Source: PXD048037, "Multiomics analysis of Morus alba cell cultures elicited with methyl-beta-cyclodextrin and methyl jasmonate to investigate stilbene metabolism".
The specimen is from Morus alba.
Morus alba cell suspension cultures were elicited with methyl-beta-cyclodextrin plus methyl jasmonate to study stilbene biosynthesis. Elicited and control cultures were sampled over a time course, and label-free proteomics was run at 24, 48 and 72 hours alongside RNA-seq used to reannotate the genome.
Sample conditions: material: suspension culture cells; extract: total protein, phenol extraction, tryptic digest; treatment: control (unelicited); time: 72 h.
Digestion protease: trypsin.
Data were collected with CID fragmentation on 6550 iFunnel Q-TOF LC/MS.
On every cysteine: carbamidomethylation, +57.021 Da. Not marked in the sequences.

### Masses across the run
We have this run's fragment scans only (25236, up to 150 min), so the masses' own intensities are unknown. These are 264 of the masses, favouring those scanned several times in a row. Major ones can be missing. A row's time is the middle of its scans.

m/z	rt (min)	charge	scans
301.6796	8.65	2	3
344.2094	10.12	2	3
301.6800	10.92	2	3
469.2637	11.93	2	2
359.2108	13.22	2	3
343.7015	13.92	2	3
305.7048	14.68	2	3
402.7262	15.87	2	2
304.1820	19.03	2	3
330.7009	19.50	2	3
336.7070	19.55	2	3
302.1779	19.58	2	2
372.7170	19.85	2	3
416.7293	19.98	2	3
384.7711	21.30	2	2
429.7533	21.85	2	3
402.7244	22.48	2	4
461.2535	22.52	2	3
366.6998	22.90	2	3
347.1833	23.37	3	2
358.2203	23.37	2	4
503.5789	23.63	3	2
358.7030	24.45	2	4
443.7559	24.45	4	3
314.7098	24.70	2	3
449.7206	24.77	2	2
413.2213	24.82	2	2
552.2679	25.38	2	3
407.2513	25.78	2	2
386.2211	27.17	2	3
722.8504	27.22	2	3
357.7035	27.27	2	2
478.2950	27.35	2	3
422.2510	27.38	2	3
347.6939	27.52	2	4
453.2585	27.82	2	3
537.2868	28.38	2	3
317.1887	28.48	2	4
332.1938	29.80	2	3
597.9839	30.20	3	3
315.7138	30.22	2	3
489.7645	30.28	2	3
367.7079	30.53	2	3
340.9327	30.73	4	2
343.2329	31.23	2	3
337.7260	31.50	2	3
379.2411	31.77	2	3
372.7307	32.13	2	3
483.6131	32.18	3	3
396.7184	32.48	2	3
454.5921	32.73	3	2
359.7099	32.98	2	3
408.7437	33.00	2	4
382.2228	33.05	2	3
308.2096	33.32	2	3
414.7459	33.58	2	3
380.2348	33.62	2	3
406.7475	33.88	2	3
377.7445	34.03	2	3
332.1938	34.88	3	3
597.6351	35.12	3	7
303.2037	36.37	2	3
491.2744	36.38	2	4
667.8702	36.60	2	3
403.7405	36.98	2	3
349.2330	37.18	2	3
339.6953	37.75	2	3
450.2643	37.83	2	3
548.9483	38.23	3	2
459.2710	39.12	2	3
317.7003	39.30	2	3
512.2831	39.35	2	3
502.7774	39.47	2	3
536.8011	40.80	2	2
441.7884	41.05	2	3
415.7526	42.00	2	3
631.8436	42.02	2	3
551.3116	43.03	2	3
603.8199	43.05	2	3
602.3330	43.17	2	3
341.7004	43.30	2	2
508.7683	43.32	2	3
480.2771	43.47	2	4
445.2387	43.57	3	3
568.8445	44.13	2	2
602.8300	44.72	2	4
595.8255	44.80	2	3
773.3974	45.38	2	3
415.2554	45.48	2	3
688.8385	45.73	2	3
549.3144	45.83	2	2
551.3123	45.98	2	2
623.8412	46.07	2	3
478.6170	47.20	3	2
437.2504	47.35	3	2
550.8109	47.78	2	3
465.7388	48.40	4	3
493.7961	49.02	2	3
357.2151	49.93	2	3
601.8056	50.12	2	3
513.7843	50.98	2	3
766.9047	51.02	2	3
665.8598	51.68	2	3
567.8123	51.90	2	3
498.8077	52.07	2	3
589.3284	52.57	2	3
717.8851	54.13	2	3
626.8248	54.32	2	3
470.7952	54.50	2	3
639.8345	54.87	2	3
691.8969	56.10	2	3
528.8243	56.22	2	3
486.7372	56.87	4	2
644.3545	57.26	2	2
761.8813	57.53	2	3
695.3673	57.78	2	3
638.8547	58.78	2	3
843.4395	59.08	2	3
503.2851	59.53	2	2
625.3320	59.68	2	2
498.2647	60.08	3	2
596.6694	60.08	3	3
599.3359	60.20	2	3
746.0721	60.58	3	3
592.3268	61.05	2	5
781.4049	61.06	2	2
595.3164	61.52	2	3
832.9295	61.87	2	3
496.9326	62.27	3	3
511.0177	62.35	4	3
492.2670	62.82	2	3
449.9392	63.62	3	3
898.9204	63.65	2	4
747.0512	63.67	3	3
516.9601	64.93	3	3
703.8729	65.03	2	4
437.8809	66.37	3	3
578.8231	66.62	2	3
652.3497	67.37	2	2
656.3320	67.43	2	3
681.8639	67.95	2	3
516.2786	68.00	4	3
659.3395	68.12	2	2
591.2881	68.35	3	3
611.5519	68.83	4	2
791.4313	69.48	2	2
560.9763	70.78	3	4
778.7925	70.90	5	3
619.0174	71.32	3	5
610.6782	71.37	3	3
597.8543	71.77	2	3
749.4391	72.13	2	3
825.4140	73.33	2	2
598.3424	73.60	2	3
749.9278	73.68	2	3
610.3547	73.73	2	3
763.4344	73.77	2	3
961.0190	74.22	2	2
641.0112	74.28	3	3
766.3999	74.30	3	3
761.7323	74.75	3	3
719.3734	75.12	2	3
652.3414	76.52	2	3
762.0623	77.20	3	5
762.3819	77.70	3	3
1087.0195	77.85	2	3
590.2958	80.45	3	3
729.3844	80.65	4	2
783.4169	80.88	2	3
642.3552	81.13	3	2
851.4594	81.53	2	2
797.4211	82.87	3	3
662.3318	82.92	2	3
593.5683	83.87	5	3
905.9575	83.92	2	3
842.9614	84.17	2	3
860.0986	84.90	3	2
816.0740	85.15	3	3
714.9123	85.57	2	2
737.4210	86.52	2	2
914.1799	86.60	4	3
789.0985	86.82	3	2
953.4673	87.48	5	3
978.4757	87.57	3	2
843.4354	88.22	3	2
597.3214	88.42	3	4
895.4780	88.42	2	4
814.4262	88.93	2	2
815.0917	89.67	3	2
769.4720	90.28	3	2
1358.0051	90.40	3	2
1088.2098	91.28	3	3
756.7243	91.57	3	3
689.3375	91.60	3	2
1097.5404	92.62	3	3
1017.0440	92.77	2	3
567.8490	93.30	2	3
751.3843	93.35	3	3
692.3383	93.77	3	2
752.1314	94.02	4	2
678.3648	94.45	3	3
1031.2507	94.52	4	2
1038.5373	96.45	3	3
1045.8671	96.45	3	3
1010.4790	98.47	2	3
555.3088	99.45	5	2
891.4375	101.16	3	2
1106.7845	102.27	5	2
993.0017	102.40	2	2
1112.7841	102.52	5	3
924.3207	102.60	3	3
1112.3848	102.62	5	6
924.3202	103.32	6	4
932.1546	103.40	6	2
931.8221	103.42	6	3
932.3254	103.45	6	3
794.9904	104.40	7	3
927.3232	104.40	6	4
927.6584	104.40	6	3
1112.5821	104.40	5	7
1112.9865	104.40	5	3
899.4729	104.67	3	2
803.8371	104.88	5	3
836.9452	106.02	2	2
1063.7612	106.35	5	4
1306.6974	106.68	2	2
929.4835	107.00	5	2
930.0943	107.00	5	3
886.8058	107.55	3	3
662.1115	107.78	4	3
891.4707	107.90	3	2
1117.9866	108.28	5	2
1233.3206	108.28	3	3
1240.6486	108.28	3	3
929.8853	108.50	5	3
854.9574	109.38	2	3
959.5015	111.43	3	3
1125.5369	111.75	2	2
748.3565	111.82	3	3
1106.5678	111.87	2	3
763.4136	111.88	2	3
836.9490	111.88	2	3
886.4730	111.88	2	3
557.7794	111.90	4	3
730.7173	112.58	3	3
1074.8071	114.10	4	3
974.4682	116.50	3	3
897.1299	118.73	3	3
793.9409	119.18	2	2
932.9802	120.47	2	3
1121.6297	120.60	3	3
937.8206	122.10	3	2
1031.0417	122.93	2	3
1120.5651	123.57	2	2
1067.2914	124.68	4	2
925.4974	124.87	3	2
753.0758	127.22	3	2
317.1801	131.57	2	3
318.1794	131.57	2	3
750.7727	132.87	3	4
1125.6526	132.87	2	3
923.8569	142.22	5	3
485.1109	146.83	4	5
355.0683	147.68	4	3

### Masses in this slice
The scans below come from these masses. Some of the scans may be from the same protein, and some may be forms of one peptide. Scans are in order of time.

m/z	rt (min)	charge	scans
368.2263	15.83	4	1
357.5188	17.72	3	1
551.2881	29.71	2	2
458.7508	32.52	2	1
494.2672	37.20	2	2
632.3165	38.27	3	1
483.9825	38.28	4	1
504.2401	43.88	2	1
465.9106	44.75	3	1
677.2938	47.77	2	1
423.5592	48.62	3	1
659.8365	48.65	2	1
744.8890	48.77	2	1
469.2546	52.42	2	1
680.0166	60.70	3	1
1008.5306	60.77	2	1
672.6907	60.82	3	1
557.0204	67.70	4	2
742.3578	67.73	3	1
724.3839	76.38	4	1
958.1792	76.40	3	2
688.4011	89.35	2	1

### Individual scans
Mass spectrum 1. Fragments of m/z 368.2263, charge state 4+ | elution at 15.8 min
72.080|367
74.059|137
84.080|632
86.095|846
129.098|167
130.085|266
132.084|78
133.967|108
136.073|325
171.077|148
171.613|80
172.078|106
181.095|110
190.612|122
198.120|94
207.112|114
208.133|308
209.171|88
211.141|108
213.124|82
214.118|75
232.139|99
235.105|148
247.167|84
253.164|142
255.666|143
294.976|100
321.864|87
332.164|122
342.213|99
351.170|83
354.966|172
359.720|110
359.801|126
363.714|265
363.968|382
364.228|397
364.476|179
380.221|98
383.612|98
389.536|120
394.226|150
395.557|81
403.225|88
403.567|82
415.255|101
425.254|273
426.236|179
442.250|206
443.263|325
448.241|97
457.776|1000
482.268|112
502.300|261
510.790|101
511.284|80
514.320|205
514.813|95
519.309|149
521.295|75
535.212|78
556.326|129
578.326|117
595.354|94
Fragment assignments:
74.059 y(1)++ +K
457.776 y(8)++
514.320 y(9)++ +L
342.213 b(3)+ +KVN
171.613 b(3)++
443.263 b(4)+ +T
519.309 b(9)++
130.085 y(1)-NH3+
208.133 y(4)-H2O++
556.326 y(10)-NH3++
211.141 b(2)-NH3+
425.254 b(4)-H2O+
426.236 b(4)-NH3+
510.790 b(9)-NH3++
363.968 precursor-NH3++++
214.118 int(VN)
72.080 Imm-V
84.080 Imm-K-NH3
86.095 Imm-L/I
Proposed peptide: KVNTLIRPDGTKK 90%

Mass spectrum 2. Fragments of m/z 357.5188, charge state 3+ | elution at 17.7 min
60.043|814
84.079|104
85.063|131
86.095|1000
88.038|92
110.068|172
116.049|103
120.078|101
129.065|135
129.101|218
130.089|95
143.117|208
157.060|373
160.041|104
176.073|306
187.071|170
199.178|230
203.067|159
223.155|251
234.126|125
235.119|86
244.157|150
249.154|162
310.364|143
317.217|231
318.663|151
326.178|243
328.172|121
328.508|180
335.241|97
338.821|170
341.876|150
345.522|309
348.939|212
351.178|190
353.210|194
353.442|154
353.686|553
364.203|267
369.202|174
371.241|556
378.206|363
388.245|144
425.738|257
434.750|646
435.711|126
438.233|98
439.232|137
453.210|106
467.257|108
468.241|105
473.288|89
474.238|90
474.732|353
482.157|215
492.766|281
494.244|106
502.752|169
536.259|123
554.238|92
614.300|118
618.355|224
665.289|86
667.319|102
Fragment assignments:
317.217 y(3)+ +GLK
618.355 y(6)+ +TEA
378.206 y(7)++ +H
434.750 y(8)++ +L
203.067 b(2)+ +SD
453.210 b(4)+ +LH
129.101 y(1)-H2O+
369.202 y(7)-H2O++
425.738 y(8)-H2O++
665.289 b(6)-H2O+
86.095 Imm-L/I
88.038 Imm-D
Proposed peptide: SDLHTEAGLK 35%; else anything else 65%

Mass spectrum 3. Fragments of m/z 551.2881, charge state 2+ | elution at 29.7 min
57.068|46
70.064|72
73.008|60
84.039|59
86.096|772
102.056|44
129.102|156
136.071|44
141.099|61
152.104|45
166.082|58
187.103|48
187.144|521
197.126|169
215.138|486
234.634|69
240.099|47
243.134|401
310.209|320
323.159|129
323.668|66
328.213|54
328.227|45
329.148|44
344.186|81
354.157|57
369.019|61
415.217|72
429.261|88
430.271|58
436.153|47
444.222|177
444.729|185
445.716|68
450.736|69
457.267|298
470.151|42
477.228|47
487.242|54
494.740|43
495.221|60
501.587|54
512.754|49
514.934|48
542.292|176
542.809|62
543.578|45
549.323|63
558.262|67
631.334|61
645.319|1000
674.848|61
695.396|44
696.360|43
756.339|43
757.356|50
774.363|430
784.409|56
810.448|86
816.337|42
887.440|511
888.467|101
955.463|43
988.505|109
Fragment assignments:
477.228 y(5)+
645.319 y(7)+ +PA
323.159 y(7)++
774.363 y(8)+ +E
887.440 y(9)+ +L
444.222 y(9)++
988.505 y(10)+ +T
494.740 y(10)++
215.138 b(2)+ +LT
328.227 b(3)+ +L
457.267 b(4)+ +E
955.463 b(10)+
129.102 y(1)-H2O+
756.339 y(8)-H2O+
197.126 b(2)-H2O+
310.209 b(3)-H2O+
187.144 a(2)+
542.292 precursor-H2O++
243.134 int(LE)
70.064 Imm-P
86.096 Imm-L/I
Proposed peptide: LTLEPASGGEK 90%

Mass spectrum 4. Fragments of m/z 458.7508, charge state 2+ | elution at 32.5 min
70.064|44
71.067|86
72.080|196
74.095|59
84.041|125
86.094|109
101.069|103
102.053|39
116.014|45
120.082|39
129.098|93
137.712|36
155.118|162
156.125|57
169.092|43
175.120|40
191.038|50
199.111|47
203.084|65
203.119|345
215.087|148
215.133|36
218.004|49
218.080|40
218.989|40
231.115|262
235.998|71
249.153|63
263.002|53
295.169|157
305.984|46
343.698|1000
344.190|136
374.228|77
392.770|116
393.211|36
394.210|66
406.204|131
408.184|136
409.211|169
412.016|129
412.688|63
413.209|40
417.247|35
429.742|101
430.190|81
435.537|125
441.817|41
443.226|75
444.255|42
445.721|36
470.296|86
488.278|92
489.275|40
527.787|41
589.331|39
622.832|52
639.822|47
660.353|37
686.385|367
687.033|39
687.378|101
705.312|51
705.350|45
Fragment assignments:
175.120 y(1)+ +R
417.247 y(3)+ +LE
488.278 y(4)+ +A
589.331 y(5)+ +T
295.169 y(5)++
686.385 y(6)+ +P
343.698 y(6)++
409.211 y(7)++ +M
231.115 b(2)+ +VM
203.119 a(2)+
70.064 Imm-P
72.080 Imm-V
86.094 Imm-L/I
Proposed peptide: VMPTALER 99%

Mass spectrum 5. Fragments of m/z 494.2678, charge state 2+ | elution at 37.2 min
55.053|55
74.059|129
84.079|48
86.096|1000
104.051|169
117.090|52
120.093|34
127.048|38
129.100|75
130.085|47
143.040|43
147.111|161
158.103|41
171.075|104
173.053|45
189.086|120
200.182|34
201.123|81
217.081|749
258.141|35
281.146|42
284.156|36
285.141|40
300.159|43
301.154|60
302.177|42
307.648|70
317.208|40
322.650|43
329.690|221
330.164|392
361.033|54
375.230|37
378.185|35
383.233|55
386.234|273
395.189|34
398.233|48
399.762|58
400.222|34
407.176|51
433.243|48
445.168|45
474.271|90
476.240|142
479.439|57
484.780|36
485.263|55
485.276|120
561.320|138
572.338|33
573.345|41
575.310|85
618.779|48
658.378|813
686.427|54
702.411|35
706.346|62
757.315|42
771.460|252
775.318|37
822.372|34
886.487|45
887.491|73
Fragment assignments:
147.111 y(1)+ +K
375.230 y(3)+ +VE
561.320 y(5)+ +SV
658.378 y(6)+ +P
329.690 y(6)++
771.460 y(7)+ +L
386.234 y(7)++
886.487 y(8)+ +D
217.081 b(2)+ +TD
330.164 b(3)+ +L
130.085 y(1)-NH3+
258.141 y(2)-H2O+
74.059 a(1)+
189.086 a(2)+
485.263 precursor-H2O++
86.096 Imm-L/I
Proposed peptide: TDLPSVVEK 90%

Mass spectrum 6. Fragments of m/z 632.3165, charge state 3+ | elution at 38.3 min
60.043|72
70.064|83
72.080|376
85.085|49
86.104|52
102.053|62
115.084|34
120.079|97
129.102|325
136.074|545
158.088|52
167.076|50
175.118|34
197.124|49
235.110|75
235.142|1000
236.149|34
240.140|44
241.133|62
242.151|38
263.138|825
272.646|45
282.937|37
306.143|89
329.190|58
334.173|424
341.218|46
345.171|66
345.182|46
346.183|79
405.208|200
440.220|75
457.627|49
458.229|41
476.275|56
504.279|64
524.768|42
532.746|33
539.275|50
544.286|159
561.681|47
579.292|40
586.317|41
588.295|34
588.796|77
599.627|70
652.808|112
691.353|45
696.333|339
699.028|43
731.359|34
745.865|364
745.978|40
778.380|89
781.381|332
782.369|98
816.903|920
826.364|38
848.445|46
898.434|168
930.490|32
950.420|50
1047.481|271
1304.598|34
Fragment assignments:
175.118 y(1)+ +R
544.286 y(5)+
272.646 y(5)++
691.353 y(6)+ +F
346.183 y(6)++
778.380 y(7)+ +S
950.420 y(9)+ +GD
1047.481 y(10)+ +P
588.295 y(11)++ +K
1304.598 y(12)+ +E
652.808 y(12)++
696.333 y(13)++ +S
745.865 y(14)++ +V
781.381 y(15)++ +A
816.903 y(16)++ +A
898.434 y(17)++ +Y
263.138 b(2)+ +VY
334.173 b(3)+ +A
405.208 b(4)+ +A
504.279 b(5)+ +V
848.445 b(8)+ +SEK
579.292 y(11)-H2O++
235.142 a(2)+
242.151 int(AAV)
306.143 int(YAA)
70.064 Imm-P
72.080 Imm-V
102.053 Imm-E
120.079 Imm-F
136.074 Imm-Y
Proposed peptide: VYAAVSEKPGDSFPNASR 99%

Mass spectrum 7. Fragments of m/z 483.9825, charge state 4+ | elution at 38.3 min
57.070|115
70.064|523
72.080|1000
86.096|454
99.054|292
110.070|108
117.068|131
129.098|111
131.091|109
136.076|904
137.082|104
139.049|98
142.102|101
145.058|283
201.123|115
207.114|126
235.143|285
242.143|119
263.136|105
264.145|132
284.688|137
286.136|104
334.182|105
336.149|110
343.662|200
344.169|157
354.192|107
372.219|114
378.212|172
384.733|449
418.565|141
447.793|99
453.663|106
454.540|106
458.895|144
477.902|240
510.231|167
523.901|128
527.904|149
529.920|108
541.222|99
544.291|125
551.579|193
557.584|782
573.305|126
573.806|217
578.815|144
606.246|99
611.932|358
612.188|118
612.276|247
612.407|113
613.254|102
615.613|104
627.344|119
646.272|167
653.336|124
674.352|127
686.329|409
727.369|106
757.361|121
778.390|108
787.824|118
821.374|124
Fragment assignments: none
Proposed peptide: unknown

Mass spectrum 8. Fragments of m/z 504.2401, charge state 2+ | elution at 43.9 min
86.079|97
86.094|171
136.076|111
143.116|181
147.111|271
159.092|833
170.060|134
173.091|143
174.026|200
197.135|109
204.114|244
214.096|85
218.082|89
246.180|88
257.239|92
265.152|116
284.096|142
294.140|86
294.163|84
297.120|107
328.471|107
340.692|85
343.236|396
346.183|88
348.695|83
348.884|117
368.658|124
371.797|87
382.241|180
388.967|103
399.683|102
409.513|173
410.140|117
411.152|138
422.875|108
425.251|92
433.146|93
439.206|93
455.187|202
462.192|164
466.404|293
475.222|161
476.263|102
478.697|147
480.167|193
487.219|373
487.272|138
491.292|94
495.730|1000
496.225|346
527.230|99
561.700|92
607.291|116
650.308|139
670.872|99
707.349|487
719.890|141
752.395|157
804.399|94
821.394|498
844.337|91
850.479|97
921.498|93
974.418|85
Fragment assignments:
147.111 y(1)+ +K
246.180 y(2)+ +V
343.236 y(3)+ +P
707.349 y(6)+ +GCF
821.394 y(7)+ +N
284.096 b(2)-NH3+
844.337 b(7)-NH3+
495.730 precursor-NH3++
159.092 Imm-W
Proposed peptide: WNGCFPVK 98%

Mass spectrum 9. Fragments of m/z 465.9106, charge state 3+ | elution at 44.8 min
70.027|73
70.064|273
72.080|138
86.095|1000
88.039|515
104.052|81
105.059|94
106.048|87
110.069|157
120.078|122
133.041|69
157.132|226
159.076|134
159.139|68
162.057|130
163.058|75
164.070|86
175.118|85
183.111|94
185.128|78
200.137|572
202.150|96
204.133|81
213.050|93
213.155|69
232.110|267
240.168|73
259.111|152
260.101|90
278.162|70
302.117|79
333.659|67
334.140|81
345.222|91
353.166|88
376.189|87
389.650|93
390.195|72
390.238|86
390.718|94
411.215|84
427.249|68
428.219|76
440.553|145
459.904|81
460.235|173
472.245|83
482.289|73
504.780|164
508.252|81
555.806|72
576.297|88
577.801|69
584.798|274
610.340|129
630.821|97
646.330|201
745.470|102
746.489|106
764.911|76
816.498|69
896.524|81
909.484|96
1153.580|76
Fragment assignments:
175.118 y(1)+ +R
345.222 y(3)+ +GI
482.289 y(4)+ +H
610.340 y(5)+ +Q
909.484 y(8)+ +ELG
504.780 y(9)++ +V
584.798 y(10)++ +C
200.137 a(2)+
459.904 precursor-H2O+++
460.235 precursor-NH3+++
72.080 Imm-V
86.095 Imm-L/I
110.069 Imm-H
133.041 Imm-C(cam)
Proposed peptide: NLCVELGQHGIR 99%

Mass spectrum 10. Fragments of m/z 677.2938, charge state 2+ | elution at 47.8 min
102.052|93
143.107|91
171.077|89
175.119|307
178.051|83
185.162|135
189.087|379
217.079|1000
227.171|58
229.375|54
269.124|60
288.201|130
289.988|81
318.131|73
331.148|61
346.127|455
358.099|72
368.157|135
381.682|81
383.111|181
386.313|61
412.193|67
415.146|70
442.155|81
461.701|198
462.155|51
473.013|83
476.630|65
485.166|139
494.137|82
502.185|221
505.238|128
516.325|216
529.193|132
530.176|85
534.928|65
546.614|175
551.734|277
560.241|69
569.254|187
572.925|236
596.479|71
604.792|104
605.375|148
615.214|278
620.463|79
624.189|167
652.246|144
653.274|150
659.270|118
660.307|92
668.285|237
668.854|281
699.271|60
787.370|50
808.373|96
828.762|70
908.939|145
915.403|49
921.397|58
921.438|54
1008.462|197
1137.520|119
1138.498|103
Fragment assignments:
175.119 y(1)+ +R
288.201 y(2)+ +L
921.438 y(7)+
1008.462 y(8)+ +S
1137.520 y(9)+ +E
569.254 y(9)++
217.079 b(2)+ +SE
346.127 b(3)+ +E
560.241 y(9)-H2O++
415.146 b(4)-H2O+
529.193 b(5)-H2O+
530.176 b(5)-NH3+
189.087 a(2)+
318.131 a(3)+
668.285 precursor-H2O++
Proposed peptide: SEESNMCDLLR 99%

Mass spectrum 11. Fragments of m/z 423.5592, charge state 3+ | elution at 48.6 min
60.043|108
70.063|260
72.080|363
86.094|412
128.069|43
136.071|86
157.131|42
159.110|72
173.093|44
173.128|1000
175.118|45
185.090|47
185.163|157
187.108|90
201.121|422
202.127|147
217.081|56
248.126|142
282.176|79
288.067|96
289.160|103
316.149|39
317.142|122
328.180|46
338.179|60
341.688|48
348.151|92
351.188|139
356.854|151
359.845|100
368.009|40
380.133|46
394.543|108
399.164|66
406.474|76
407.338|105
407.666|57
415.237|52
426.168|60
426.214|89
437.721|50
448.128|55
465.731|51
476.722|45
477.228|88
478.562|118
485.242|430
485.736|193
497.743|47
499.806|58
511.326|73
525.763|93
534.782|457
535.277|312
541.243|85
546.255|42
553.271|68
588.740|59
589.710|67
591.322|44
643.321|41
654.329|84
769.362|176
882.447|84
Fragment assignments: none
Proposed peptide: unidentified

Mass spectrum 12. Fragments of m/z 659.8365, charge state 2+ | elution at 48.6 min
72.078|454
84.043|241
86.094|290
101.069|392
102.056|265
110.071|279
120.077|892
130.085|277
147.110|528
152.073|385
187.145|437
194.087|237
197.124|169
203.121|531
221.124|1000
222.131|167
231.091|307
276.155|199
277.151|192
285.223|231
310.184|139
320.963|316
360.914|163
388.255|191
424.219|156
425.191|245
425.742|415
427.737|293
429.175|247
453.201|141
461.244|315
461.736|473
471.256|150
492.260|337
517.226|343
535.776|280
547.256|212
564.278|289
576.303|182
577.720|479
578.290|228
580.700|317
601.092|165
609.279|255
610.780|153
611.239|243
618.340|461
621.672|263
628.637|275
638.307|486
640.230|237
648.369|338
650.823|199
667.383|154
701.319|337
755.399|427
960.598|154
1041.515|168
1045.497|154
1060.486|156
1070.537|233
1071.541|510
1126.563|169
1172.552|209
Fragment assignments:
147.110 y(1)+ +K
388.255 y(4)+ +AGL
618.340 y(6)+ +TE
755.399 y(7)+ +H
492.260 y(9)++ +DL
1070.537 y(10)+ +S
535.776 y(10)++
701.319 b(6)+
1172.552 b(11)+
130.085 y(1)-NH3+
425.742 y(8)-H2O++
221.124 a(2)+
650.823 precursor-H2O++
84.043 Imm-E-H2O
86.094 Imm-L/I
102.056 Imm-E
110.071 Imm-H
120.077 Imm-F
Proposed peptide: TFSDLHTEAGLK 99%

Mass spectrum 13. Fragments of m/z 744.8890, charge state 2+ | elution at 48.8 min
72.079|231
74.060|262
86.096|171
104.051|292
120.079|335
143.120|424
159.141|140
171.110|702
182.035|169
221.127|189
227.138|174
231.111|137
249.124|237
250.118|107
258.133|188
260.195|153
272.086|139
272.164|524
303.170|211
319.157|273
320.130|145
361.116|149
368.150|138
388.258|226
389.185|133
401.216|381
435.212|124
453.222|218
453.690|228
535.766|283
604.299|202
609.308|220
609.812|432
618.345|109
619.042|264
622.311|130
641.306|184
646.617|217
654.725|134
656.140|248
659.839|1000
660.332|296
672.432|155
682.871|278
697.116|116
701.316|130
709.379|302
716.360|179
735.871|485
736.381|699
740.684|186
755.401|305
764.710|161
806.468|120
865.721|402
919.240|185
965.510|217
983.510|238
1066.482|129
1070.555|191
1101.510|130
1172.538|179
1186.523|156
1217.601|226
Compared with scan 12, the neutral mass is about 170.11 Da heavier. The peaks in common include scan 12's y(4)+, y(6)+, y(7)+, y(10)+ and y(10)++.
Fragment assignments:
260.195 y(2)+ +LK
388.258 y(4)+ +AG
618.345 y(6)+ +TE
755.401 y(7)+ +H
983.510 y(9)+ +DL
1070.555 y(10)+ +S
535.766 y(10)++
1217.601 y(11)+ +F
609.308 y(11)++
659.839 y(12)++ +T
709.379 y(13)++ +V
171.110 b(2)+ +AV
272.164 b(3)+ +T
1101.510 b(10)+
1172.538 b(11)+ +A
965.510 y(9)-H2O+
401.216 b(4)-H2O+
716.360 b(7)-H2O+
143.120 a(2)+
735.871 precursor-H2O++
736.381 precursor-NH3++
221.127 int(TF-CO)
231.111 int(TF-H2O)
249.124 int(TF)
72.079 Imm-V
74.060 Imm-T
86.096 Imm-L/I
120.079 Imm-F
Proposed peptide: AVTFSDLHTEAGLK 99%

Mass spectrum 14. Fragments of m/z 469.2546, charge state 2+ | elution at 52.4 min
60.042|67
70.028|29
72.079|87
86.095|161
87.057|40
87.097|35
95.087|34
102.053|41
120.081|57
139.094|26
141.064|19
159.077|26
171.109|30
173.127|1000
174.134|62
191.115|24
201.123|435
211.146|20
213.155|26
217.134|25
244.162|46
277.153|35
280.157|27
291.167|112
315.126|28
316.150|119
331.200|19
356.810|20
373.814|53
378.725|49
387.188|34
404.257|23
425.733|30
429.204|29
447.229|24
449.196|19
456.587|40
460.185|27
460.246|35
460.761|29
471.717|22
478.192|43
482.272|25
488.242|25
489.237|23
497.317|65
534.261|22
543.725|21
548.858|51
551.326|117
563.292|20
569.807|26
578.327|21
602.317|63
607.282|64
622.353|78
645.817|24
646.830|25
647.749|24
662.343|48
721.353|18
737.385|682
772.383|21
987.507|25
Fragment assignments:
291.167 y(3)+ +SGK
404.257 y(4)+ +L
551.326 y(5)+ +F
622.353 y(6)+ +A
737.385 y(7)+ +D
425.733 y(8)++ +L
201.123 b(2)+ +SL
316.150 b(3)+ +D
387.188 b(4)+ +A
534.261 b(5)+ +F
173.127 a(2)+
460.246 precursor-H2O++
86.095 Imm-L/I
120.081 Imm-F
87.097 Imm-L/I isotope
Proposed peptide: SLDAFLSGK 99%

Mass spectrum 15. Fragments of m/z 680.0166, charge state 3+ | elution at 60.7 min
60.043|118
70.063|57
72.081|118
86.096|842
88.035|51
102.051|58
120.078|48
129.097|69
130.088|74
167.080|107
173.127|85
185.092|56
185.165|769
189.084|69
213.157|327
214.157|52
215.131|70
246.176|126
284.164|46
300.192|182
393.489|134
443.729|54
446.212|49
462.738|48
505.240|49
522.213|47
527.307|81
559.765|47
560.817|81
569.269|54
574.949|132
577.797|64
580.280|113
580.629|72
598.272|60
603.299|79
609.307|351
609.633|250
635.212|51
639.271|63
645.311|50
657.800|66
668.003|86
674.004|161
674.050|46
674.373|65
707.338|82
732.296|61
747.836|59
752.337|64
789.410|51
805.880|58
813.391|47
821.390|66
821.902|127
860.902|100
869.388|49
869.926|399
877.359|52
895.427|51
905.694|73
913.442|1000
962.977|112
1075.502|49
Fragment assignments:
246.176 y(2)+ +VK
173.127 y(3)++ +V
674.373 y(7)+
462.738 y(9)++ +ID[+21.9819]
821.390 y(16)++
869.926 y(17)++ +P
580.280 y(17)+++
913.442 y(18)++ +S
962.977 y(19)++ +V
213.157 b(2)+ +LV
300.192 b(3)+ +S
130.088 y(1)-NH3+
860.902 y(17)-H2O++
185.165 a(2)+
674.004 precursor-H2O+++
167.080 int(SP-H2O)
185.092 int(SP)
70.063 Imm-P
72.081 Imm-V
86.096 Imm-L/I
Proposed peptide: LVSPSEVSVDTIDGGNTVVK plus a sodium ion in place of a proton (+21.982 Da), site not determined 40%; else anything else 60%

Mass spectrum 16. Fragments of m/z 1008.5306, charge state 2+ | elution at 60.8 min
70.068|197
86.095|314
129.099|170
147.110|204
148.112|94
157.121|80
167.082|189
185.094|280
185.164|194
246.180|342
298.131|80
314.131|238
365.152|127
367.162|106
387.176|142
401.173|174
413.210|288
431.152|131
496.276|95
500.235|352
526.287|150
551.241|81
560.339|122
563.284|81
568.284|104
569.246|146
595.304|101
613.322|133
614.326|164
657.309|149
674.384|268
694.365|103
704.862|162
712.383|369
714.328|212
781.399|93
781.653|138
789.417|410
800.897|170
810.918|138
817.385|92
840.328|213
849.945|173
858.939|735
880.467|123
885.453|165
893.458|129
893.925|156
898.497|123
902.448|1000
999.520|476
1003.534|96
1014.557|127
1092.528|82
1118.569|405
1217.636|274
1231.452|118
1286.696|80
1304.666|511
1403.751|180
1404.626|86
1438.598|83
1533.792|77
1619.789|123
Fragment assignments:
147.110 y(1)+ +K
246.180 y(2)+ +V
560.339 y(5)+ +NTV
674.384 y(7)+ +GG
789.417 y(8)+ +D
1003.534 y(10)+ +TI
1118.569 y(11)+ +D
1217.636 y(12)+ +V
1304.666 y(13)+ +S
1403.751 y(14)+ +V
1619.789 y(16)+ +SE
858.939 y(17)++ +P
902.448 y(18)++ +S
613.322 b(6)+
712.383 b(7)+ +V
898.497 b(9)+ +SV
885.453 y(9)-NH3+
849.945 y(17)-H2O++
893.458 y(18)-H2O++
893.925 y(18)-NH3++
595.304 b(6)-H2O+
694.365 b(7)-H2O+
781.399 b(8)-H2O+
880.467 b(9)-H2O+
185.164 a(2)+
999.520 precursor-H2O++
167.082 int(SP-H2O)
185.094 int(SP)
500.235 int(PSEVS)
70.068 Imm-P
86.095 Imm-L/I
Proposed peptide: LVSPSEVSVDTIDGGNTVVK 99%

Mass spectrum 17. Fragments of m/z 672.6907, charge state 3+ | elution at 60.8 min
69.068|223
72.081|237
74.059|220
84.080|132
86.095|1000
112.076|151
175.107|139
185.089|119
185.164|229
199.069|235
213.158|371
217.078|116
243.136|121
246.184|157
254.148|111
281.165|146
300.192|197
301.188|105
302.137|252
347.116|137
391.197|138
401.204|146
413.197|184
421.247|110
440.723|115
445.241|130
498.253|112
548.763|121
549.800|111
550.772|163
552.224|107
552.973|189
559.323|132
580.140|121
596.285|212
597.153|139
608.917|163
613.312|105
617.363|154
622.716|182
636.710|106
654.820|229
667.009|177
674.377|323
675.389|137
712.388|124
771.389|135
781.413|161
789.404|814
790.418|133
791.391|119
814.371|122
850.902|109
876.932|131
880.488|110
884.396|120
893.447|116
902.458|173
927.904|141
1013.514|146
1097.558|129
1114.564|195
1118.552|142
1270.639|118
The same neutral mass as scan 16, at another charge and at about the same time. Recurring here: that scan's b(6)+, b(7)+, y(2)+, y(7)+, y(8)+, y(11)+ and y(18)++.
Fragment assignments:
74.059 y(1)++ +K
246.184 y(2)+ +V
617.363 y(6)+
674.377 y(7)+ +G
789.404 y(8)+ +D
1118.552 y(11)+ +DTI
902.458 y(18)++
213.158 b(2)+ +LV
300.192 b(3)+ +S
613.312 b(6)+ +PSE
712.388 b(7)+ +V
1013.514 b(10)+ +SVD
1114.564 b(11)+ +T
771.389 y(8)-H2O+
550.772 y(11)-H2O++
893.447 y(18)-H2O++
781.413 b(8)-H2O+
880.488 b(9)-H2O+
185.164 a(2)+
667.009 precursor-NH3+++
302.137 int(SVD)
401.204 int(VSVD)
72.081 Imm-V
84.080 Imm-K-NH3
86.095 Imm-L/I
Proposed peptide: LVSPSEVSVDTIDGGNTVVK 99%

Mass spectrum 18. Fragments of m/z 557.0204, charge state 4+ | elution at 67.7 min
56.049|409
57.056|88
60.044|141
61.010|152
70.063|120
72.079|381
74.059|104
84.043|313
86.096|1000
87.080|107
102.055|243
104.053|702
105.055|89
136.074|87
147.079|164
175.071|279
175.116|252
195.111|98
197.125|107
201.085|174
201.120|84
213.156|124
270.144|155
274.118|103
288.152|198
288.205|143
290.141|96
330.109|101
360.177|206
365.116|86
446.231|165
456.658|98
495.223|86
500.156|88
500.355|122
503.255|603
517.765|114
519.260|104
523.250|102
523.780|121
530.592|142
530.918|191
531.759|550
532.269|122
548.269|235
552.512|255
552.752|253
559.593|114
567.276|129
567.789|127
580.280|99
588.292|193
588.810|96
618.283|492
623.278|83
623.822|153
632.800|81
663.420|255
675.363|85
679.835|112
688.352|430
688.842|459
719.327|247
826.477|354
Fragment assignments:
175.116 y(1)+ +R
290.141 y(2)+ +D
195.111 y(3)++ +V
446.231 y(4)+ +G
503.255 y(5)+ +G
618.283 y(6)+ +D
719.327 y(7)+ +T
531.759 b(9)++
588.292 b(10)++ +I
623.822 b(11)++ +A
688.352 b(12)++ +E
623.278 y(12)-NH3++
523.250 b(9)-NH3++
679.835 b(12)-NH3++
552.512 precursor-H2O++++
552.752 precursor-NH3++++
197.125 int(PV)
201.085 int(AE)
70.063 Imm-P
72.079 Imm-V
74.059 Imm-T
84.043 Imm-E-H2O
86.096 Imm-L/I
102.055 Imm-E
104.053 Imm-M
105.055 Imm-M isotope
Proposed peptide: DHEKPVQEVIAEMTDGGVDR 99%

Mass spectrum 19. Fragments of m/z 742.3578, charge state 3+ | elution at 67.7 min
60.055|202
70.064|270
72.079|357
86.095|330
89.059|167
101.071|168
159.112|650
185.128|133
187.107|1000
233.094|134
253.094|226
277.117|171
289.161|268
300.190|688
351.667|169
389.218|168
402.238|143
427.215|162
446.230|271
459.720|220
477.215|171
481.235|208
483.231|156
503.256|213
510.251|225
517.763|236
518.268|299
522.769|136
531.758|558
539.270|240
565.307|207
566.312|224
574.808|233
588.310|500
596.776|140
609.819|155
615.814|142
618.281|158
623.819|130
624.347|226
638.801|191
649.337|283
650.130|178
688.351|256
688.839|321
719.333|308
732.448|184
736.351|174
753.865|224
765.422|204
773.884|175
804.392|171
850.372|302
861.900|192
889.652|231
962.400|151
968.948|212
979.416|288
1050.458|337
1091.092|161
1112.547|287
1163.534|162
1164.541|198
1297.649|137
The same neutral mass as scan 18, at another charge and at about the same time. Recurring here: scan 18's b(9)++, b(11)++, b(12)++, y(4)+, y(5)+, y(6)+ and y(7)+.
Fragment assignments:
389.218 y(3)+ +VDR
446.230 y(4)+ +G
503.256 y(5)+ +G
618.281 y(6)+ +D
719.333 y(7)+ +T
850.372 y(8)+ +M
979.416 y(9)+ +E
1050.458 y(10)+ +A
1163.534 y(11)+ +I
253.094 b(2)+ +DH
531.758 b(9)++
588.310 b(10)++ +I
623.819 b(11)++ +A
688.351 b(12)++ +E
753.865 b(13)++ +M
804.392 b(14)++ +T
861.900 b(15)++ +D
962.400 y(9)-NH3+
522.769 b(9)-H2O++
736.351 precursor-H2O+++
70.064 Imm-P
72.079 Imm-V
86.095 Imm-L/I
101.071 Imm-Q
1164.541 y(11)+ isotope
Proposed peptide: DHEKPVQEVIAEMTDGGVDR 99%
Looks chimeric with: SVLASMETVYLNR, 2+, precursor 741.89. Ions: b(2)+ 187.107, y(2)+ 289.161, b(3)+ 300.190, y(4)+ 565.307, y(6)+ 765.422, y(9)+ 1112.547

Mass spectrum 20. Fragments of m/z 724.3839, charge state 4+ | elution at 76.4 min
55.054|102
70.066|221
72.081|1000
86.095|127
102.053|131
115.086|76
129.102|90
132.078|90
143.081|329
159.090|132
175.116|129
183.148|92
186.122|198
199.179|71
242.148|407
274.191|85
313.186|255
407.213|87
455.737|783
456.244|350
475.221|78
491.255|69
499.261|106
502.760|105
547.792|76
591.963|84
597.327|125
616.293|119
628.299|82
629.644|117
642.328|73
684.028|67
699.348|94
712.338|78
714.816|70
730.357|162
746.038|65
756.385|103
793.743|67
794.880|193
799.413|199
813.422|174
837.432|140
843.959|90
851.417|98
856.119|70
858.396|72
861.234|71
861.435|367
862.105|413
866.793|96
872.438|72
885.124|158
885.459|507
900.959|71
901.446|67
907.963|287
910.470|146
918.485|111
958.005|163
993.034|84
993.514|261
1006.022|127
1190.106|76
Fragment assignments:
175.116 y(1)+ +R
274.191 y(2)+ +V
813.422 y(7)+
407.213 y(7)++
910.470 y(8)+ +P
455.737 y(8)++
730.357 y(13)++
794.880 y(14)++ +E
851.417 y(15)++ +I
900.959 y(16)++ +V
1006.022 y(18)++ +PL
799.413 y(22)+++
861.435 y(23)+++ +W
885.124 y(24)+++ +A
143.081 b(2)+ +AA
242.148 b(3)+ +V
313.186 b(4)+ +A
499.261 b(5)+ +W
628.299 b(6)+ +E
699.348 b(7)+ +A
491.255 b(10)++ +GKP
547.792 b(11)++ +L
597.327 b(12)++ +V
907.963 b(17)++
993.034 b(19)++ +VA
1190.106 y(22)-NH3++
115.086 a(2)+
186.122 int(GK)
70.066 Imm-P
72.081 Imm-V
86.095 Imm-L/I
102.053 Imm-E
159.090 Imm-W
Proposed peptide: AAVAWEAGKPLVIEEVEVAPPQANEVR, carrying a sodium ion in place of a proton (+21.982 Da) at an undetermined site 90%

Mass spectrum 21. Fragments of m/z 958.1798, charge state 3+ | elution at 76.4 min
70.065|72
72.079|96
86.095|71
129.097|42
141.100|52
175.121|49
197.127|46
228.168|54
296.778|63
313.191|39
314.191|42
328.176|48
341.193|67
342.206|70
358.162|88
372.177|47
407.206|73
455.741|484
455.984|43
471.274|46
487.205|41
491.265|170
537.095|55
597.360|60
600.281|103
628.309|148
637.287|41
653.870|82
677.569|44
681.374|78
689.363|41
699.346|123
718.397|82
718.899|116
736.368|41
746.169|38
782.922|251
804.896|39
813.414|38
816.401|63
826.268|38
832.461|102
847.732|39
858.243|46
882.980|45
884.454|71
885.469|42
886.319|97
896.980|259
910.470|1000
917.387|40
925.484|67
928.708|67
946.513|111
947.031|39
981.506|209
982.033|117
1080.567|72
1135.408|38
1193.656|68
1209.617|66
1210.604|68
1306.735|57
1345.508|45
Relative to scan 20, the neutral mass is about 21.99 Da lighter. Shared peaks include scan 20's b(4)+, b(6)+, b(7)+, b(10)++, y(1)+, y(7)+, y(8)+ and y(8)++. Shifted by that mass, divided by the ion's charge: scan 20's b(17)++ to 896.980, b(19)++ to 982.033.
Fragment assignments:
175.121 y(1)+ +R
813.414 y(7)+
910.470 y(8)+ +P
455.741 y(8)++
1080.567 y(10)+ +VA
1209.617 y(11)+ +E
313.191 b(4)+
628.309 b(6)+ +WE
699.346 b(7)+ +A
884.454 b(9)+ +GK
981.506 b(10)+ +P
491.265 b(10)++
1193.656 b(12)+ +LV
1306.735 b(13)+ +I
653.870 b(13)++
718.397 b(14)++ +E
782.922 b(15)++ +E
832.461 b(16)++ +V
896.980 b(17)++ +E
946.513 b(18)++ +V
982.033 b(19)++ +A
358.162 int(EEV)
372.177 int(IEE)
487.205 int(EEVE)
70.065 Imm-P
72.079 Imm-V
86.095 Imm-L/I
718.899 b(14)++ isotope
Proposed peptide: AAVAWEAGKPLVIEEVEVAPPQANEVR 99%

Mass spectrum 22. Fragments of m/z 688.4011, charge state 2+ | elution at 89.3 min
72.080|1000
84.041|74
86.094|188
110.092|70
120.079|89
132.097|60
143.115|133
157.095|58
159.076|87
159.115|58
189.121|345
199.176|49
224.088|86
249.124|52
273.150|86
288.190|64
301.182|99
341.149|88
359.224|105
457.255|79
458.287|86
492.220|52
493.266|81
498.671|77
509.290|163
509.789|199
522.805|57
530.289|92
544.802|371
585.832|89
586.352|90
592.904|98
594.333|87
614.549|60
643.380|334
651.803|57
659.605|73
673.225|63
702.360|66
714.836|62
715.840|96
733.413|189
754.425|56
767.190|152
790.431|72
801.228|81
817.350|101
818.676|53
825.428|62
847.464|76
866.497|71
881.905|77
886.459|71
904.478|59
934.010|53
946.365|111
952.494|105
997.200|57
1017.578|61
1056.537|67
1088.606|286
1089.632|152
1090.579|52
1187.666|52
Fragment assignments:
189.121 y(2)+ +GL
288.190 y(3)+ +V
359.224 y(4)+ +A
586.352 y(7)+ +GLG
733.413 y(8)+ +F
273.150 b(3)+ +KGS
530.289 b(6)+ +SVA
643.380 b(7)+ +I
790.431 b(8)+ +F
847.464 b(9)+ +G
1017.578 b(11)+ +LG
509.290 b(11)++
1088.606 b(12)+ +A
544.802 b(12)++
1187.666 b(13)+ +V
594.333 b(13)++
585.832 b(13)-NH3++
157.095 int(VG)
72.080 Imm-V
86.094 Imm-L/I
120.079 Imm-F
509.789 b(11)++ isotope
Proposed peptide: KGSSVAIFGLGAVGL 98%

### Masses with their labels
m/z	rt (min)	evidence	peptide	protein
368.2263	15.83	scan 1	KVNTLIRPDGTKK	50S ribosomal protein L23, chloroplastic (W9SC42)
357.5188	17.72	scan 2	SDLHTEAGLK (only a guess)	Elongation factor 1-beta 1 (W9R533), if the peptide is right
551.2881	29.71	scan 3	LTLEPASGGEK	Dihydrolipoyl dehydrogenase (W9R882)
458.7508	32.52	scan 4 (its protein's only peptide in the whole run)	VMPTALER	3-cyanoalanine hydratase (W9RSK5) (rests on one peptide)
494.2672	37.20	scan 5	TDLPSVVEK	Alcohol dehydrogenase 1 (W9SL73)
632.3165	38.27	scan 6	VYAAVSEKPGDSFPNASR	Elongation factor 1-beta 1 (W9R533)
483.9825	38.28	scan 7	not assigned	-
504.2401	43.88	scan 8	WNGCFPVK	YTH domain-containing family protein (W9RKE2)
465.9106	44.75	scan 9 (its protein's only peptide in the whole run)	NLCVELGQHGIR	Momilactone A synthase (W9S0C3) (rests on one peptide)
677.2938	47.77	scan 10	SEESNMCDLLR	Alcohol dehydrogenase 1 (W9SL73)
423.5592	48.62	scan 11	not assigned	-
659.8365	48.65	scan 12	TFSDLHTEAGLK	Elongation factor 1-beta 1 (W9R533)
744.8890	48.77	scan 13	AVTFSDLHTEAGLK	Elongation factor 1-beta 1 (W9R533)
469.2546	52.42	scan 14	SLDAFLSGK	Elongation factor 1-beta 1 (W9R533)
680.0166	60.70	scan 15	LVSPSEVSVDTIDGGNTVVK with a sodium ion in place of a proton (+21.982 Da) (unlocalised) (only a guess)	Dihydrolipoyl dehydrogenase (W9R882), if the peptide is right
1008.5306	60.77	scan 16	LVSPSEVSVDTIDGGNTVVK	Dihydrolipoyl dehydrogenase (W9R882)
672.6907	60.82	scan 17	LVSPSEVSVDTIDGGNTVVK	Dihydrolipoyl dehydrogenase (W9R882)
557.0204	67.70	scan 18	DHEKPVQEVIAEMTDGGVDR	Alcohol dehydrogenase 1 (W9SL73)
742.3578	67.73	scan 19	DHEKPVQEVIAEMTDGGVDR	Alcohol dehydrogenase 1 (W9SL73)
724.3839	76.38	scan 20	AAVAWEAGKPLVIEEVEVAPPQANEVR with a sodium ion in place of a proton (+21.982 Da) (unlocalised)	Alcohol dehydrogenase 1 (W9SL73)
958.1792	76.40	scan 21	AAVAWEAGKPLVIEEVEVAPPQANEVR	Alcohol dehydrogenase 1 (W9SL73)
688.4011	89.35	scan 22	KGSSVAIFGLGAVGL	Alcohol dehydrogenase 1 (W9SL73)

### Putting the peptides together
- Scans 3, 16 and 17: 2 peptides of Dihydrolipoyl dehydrogenase (L484_026150, W9R882, Morus notabilis). These scans cover residues 151-170 and 284-294 of its 501 residues. Scan 15 may belong here too.
- Scans 5, 10, 18, 19, 20, 21 and 22: 5 peptides of Alcohol dehydrogenase 1 (L484_000865, W9SL73, Morus notabilis). These scans cover residues 13-39, 108-118, 195-209, 249-268 and 357-365 of its 441 residues.
- Scans 6, 12, 13 and 14: 4 peptides of Elongation factor 1-beta 1 (L484_022530, W9R533, Morus notabilis). These scans cover residues 2-24 and 39-56 of its 222 residues. Scan 2 may belong here too.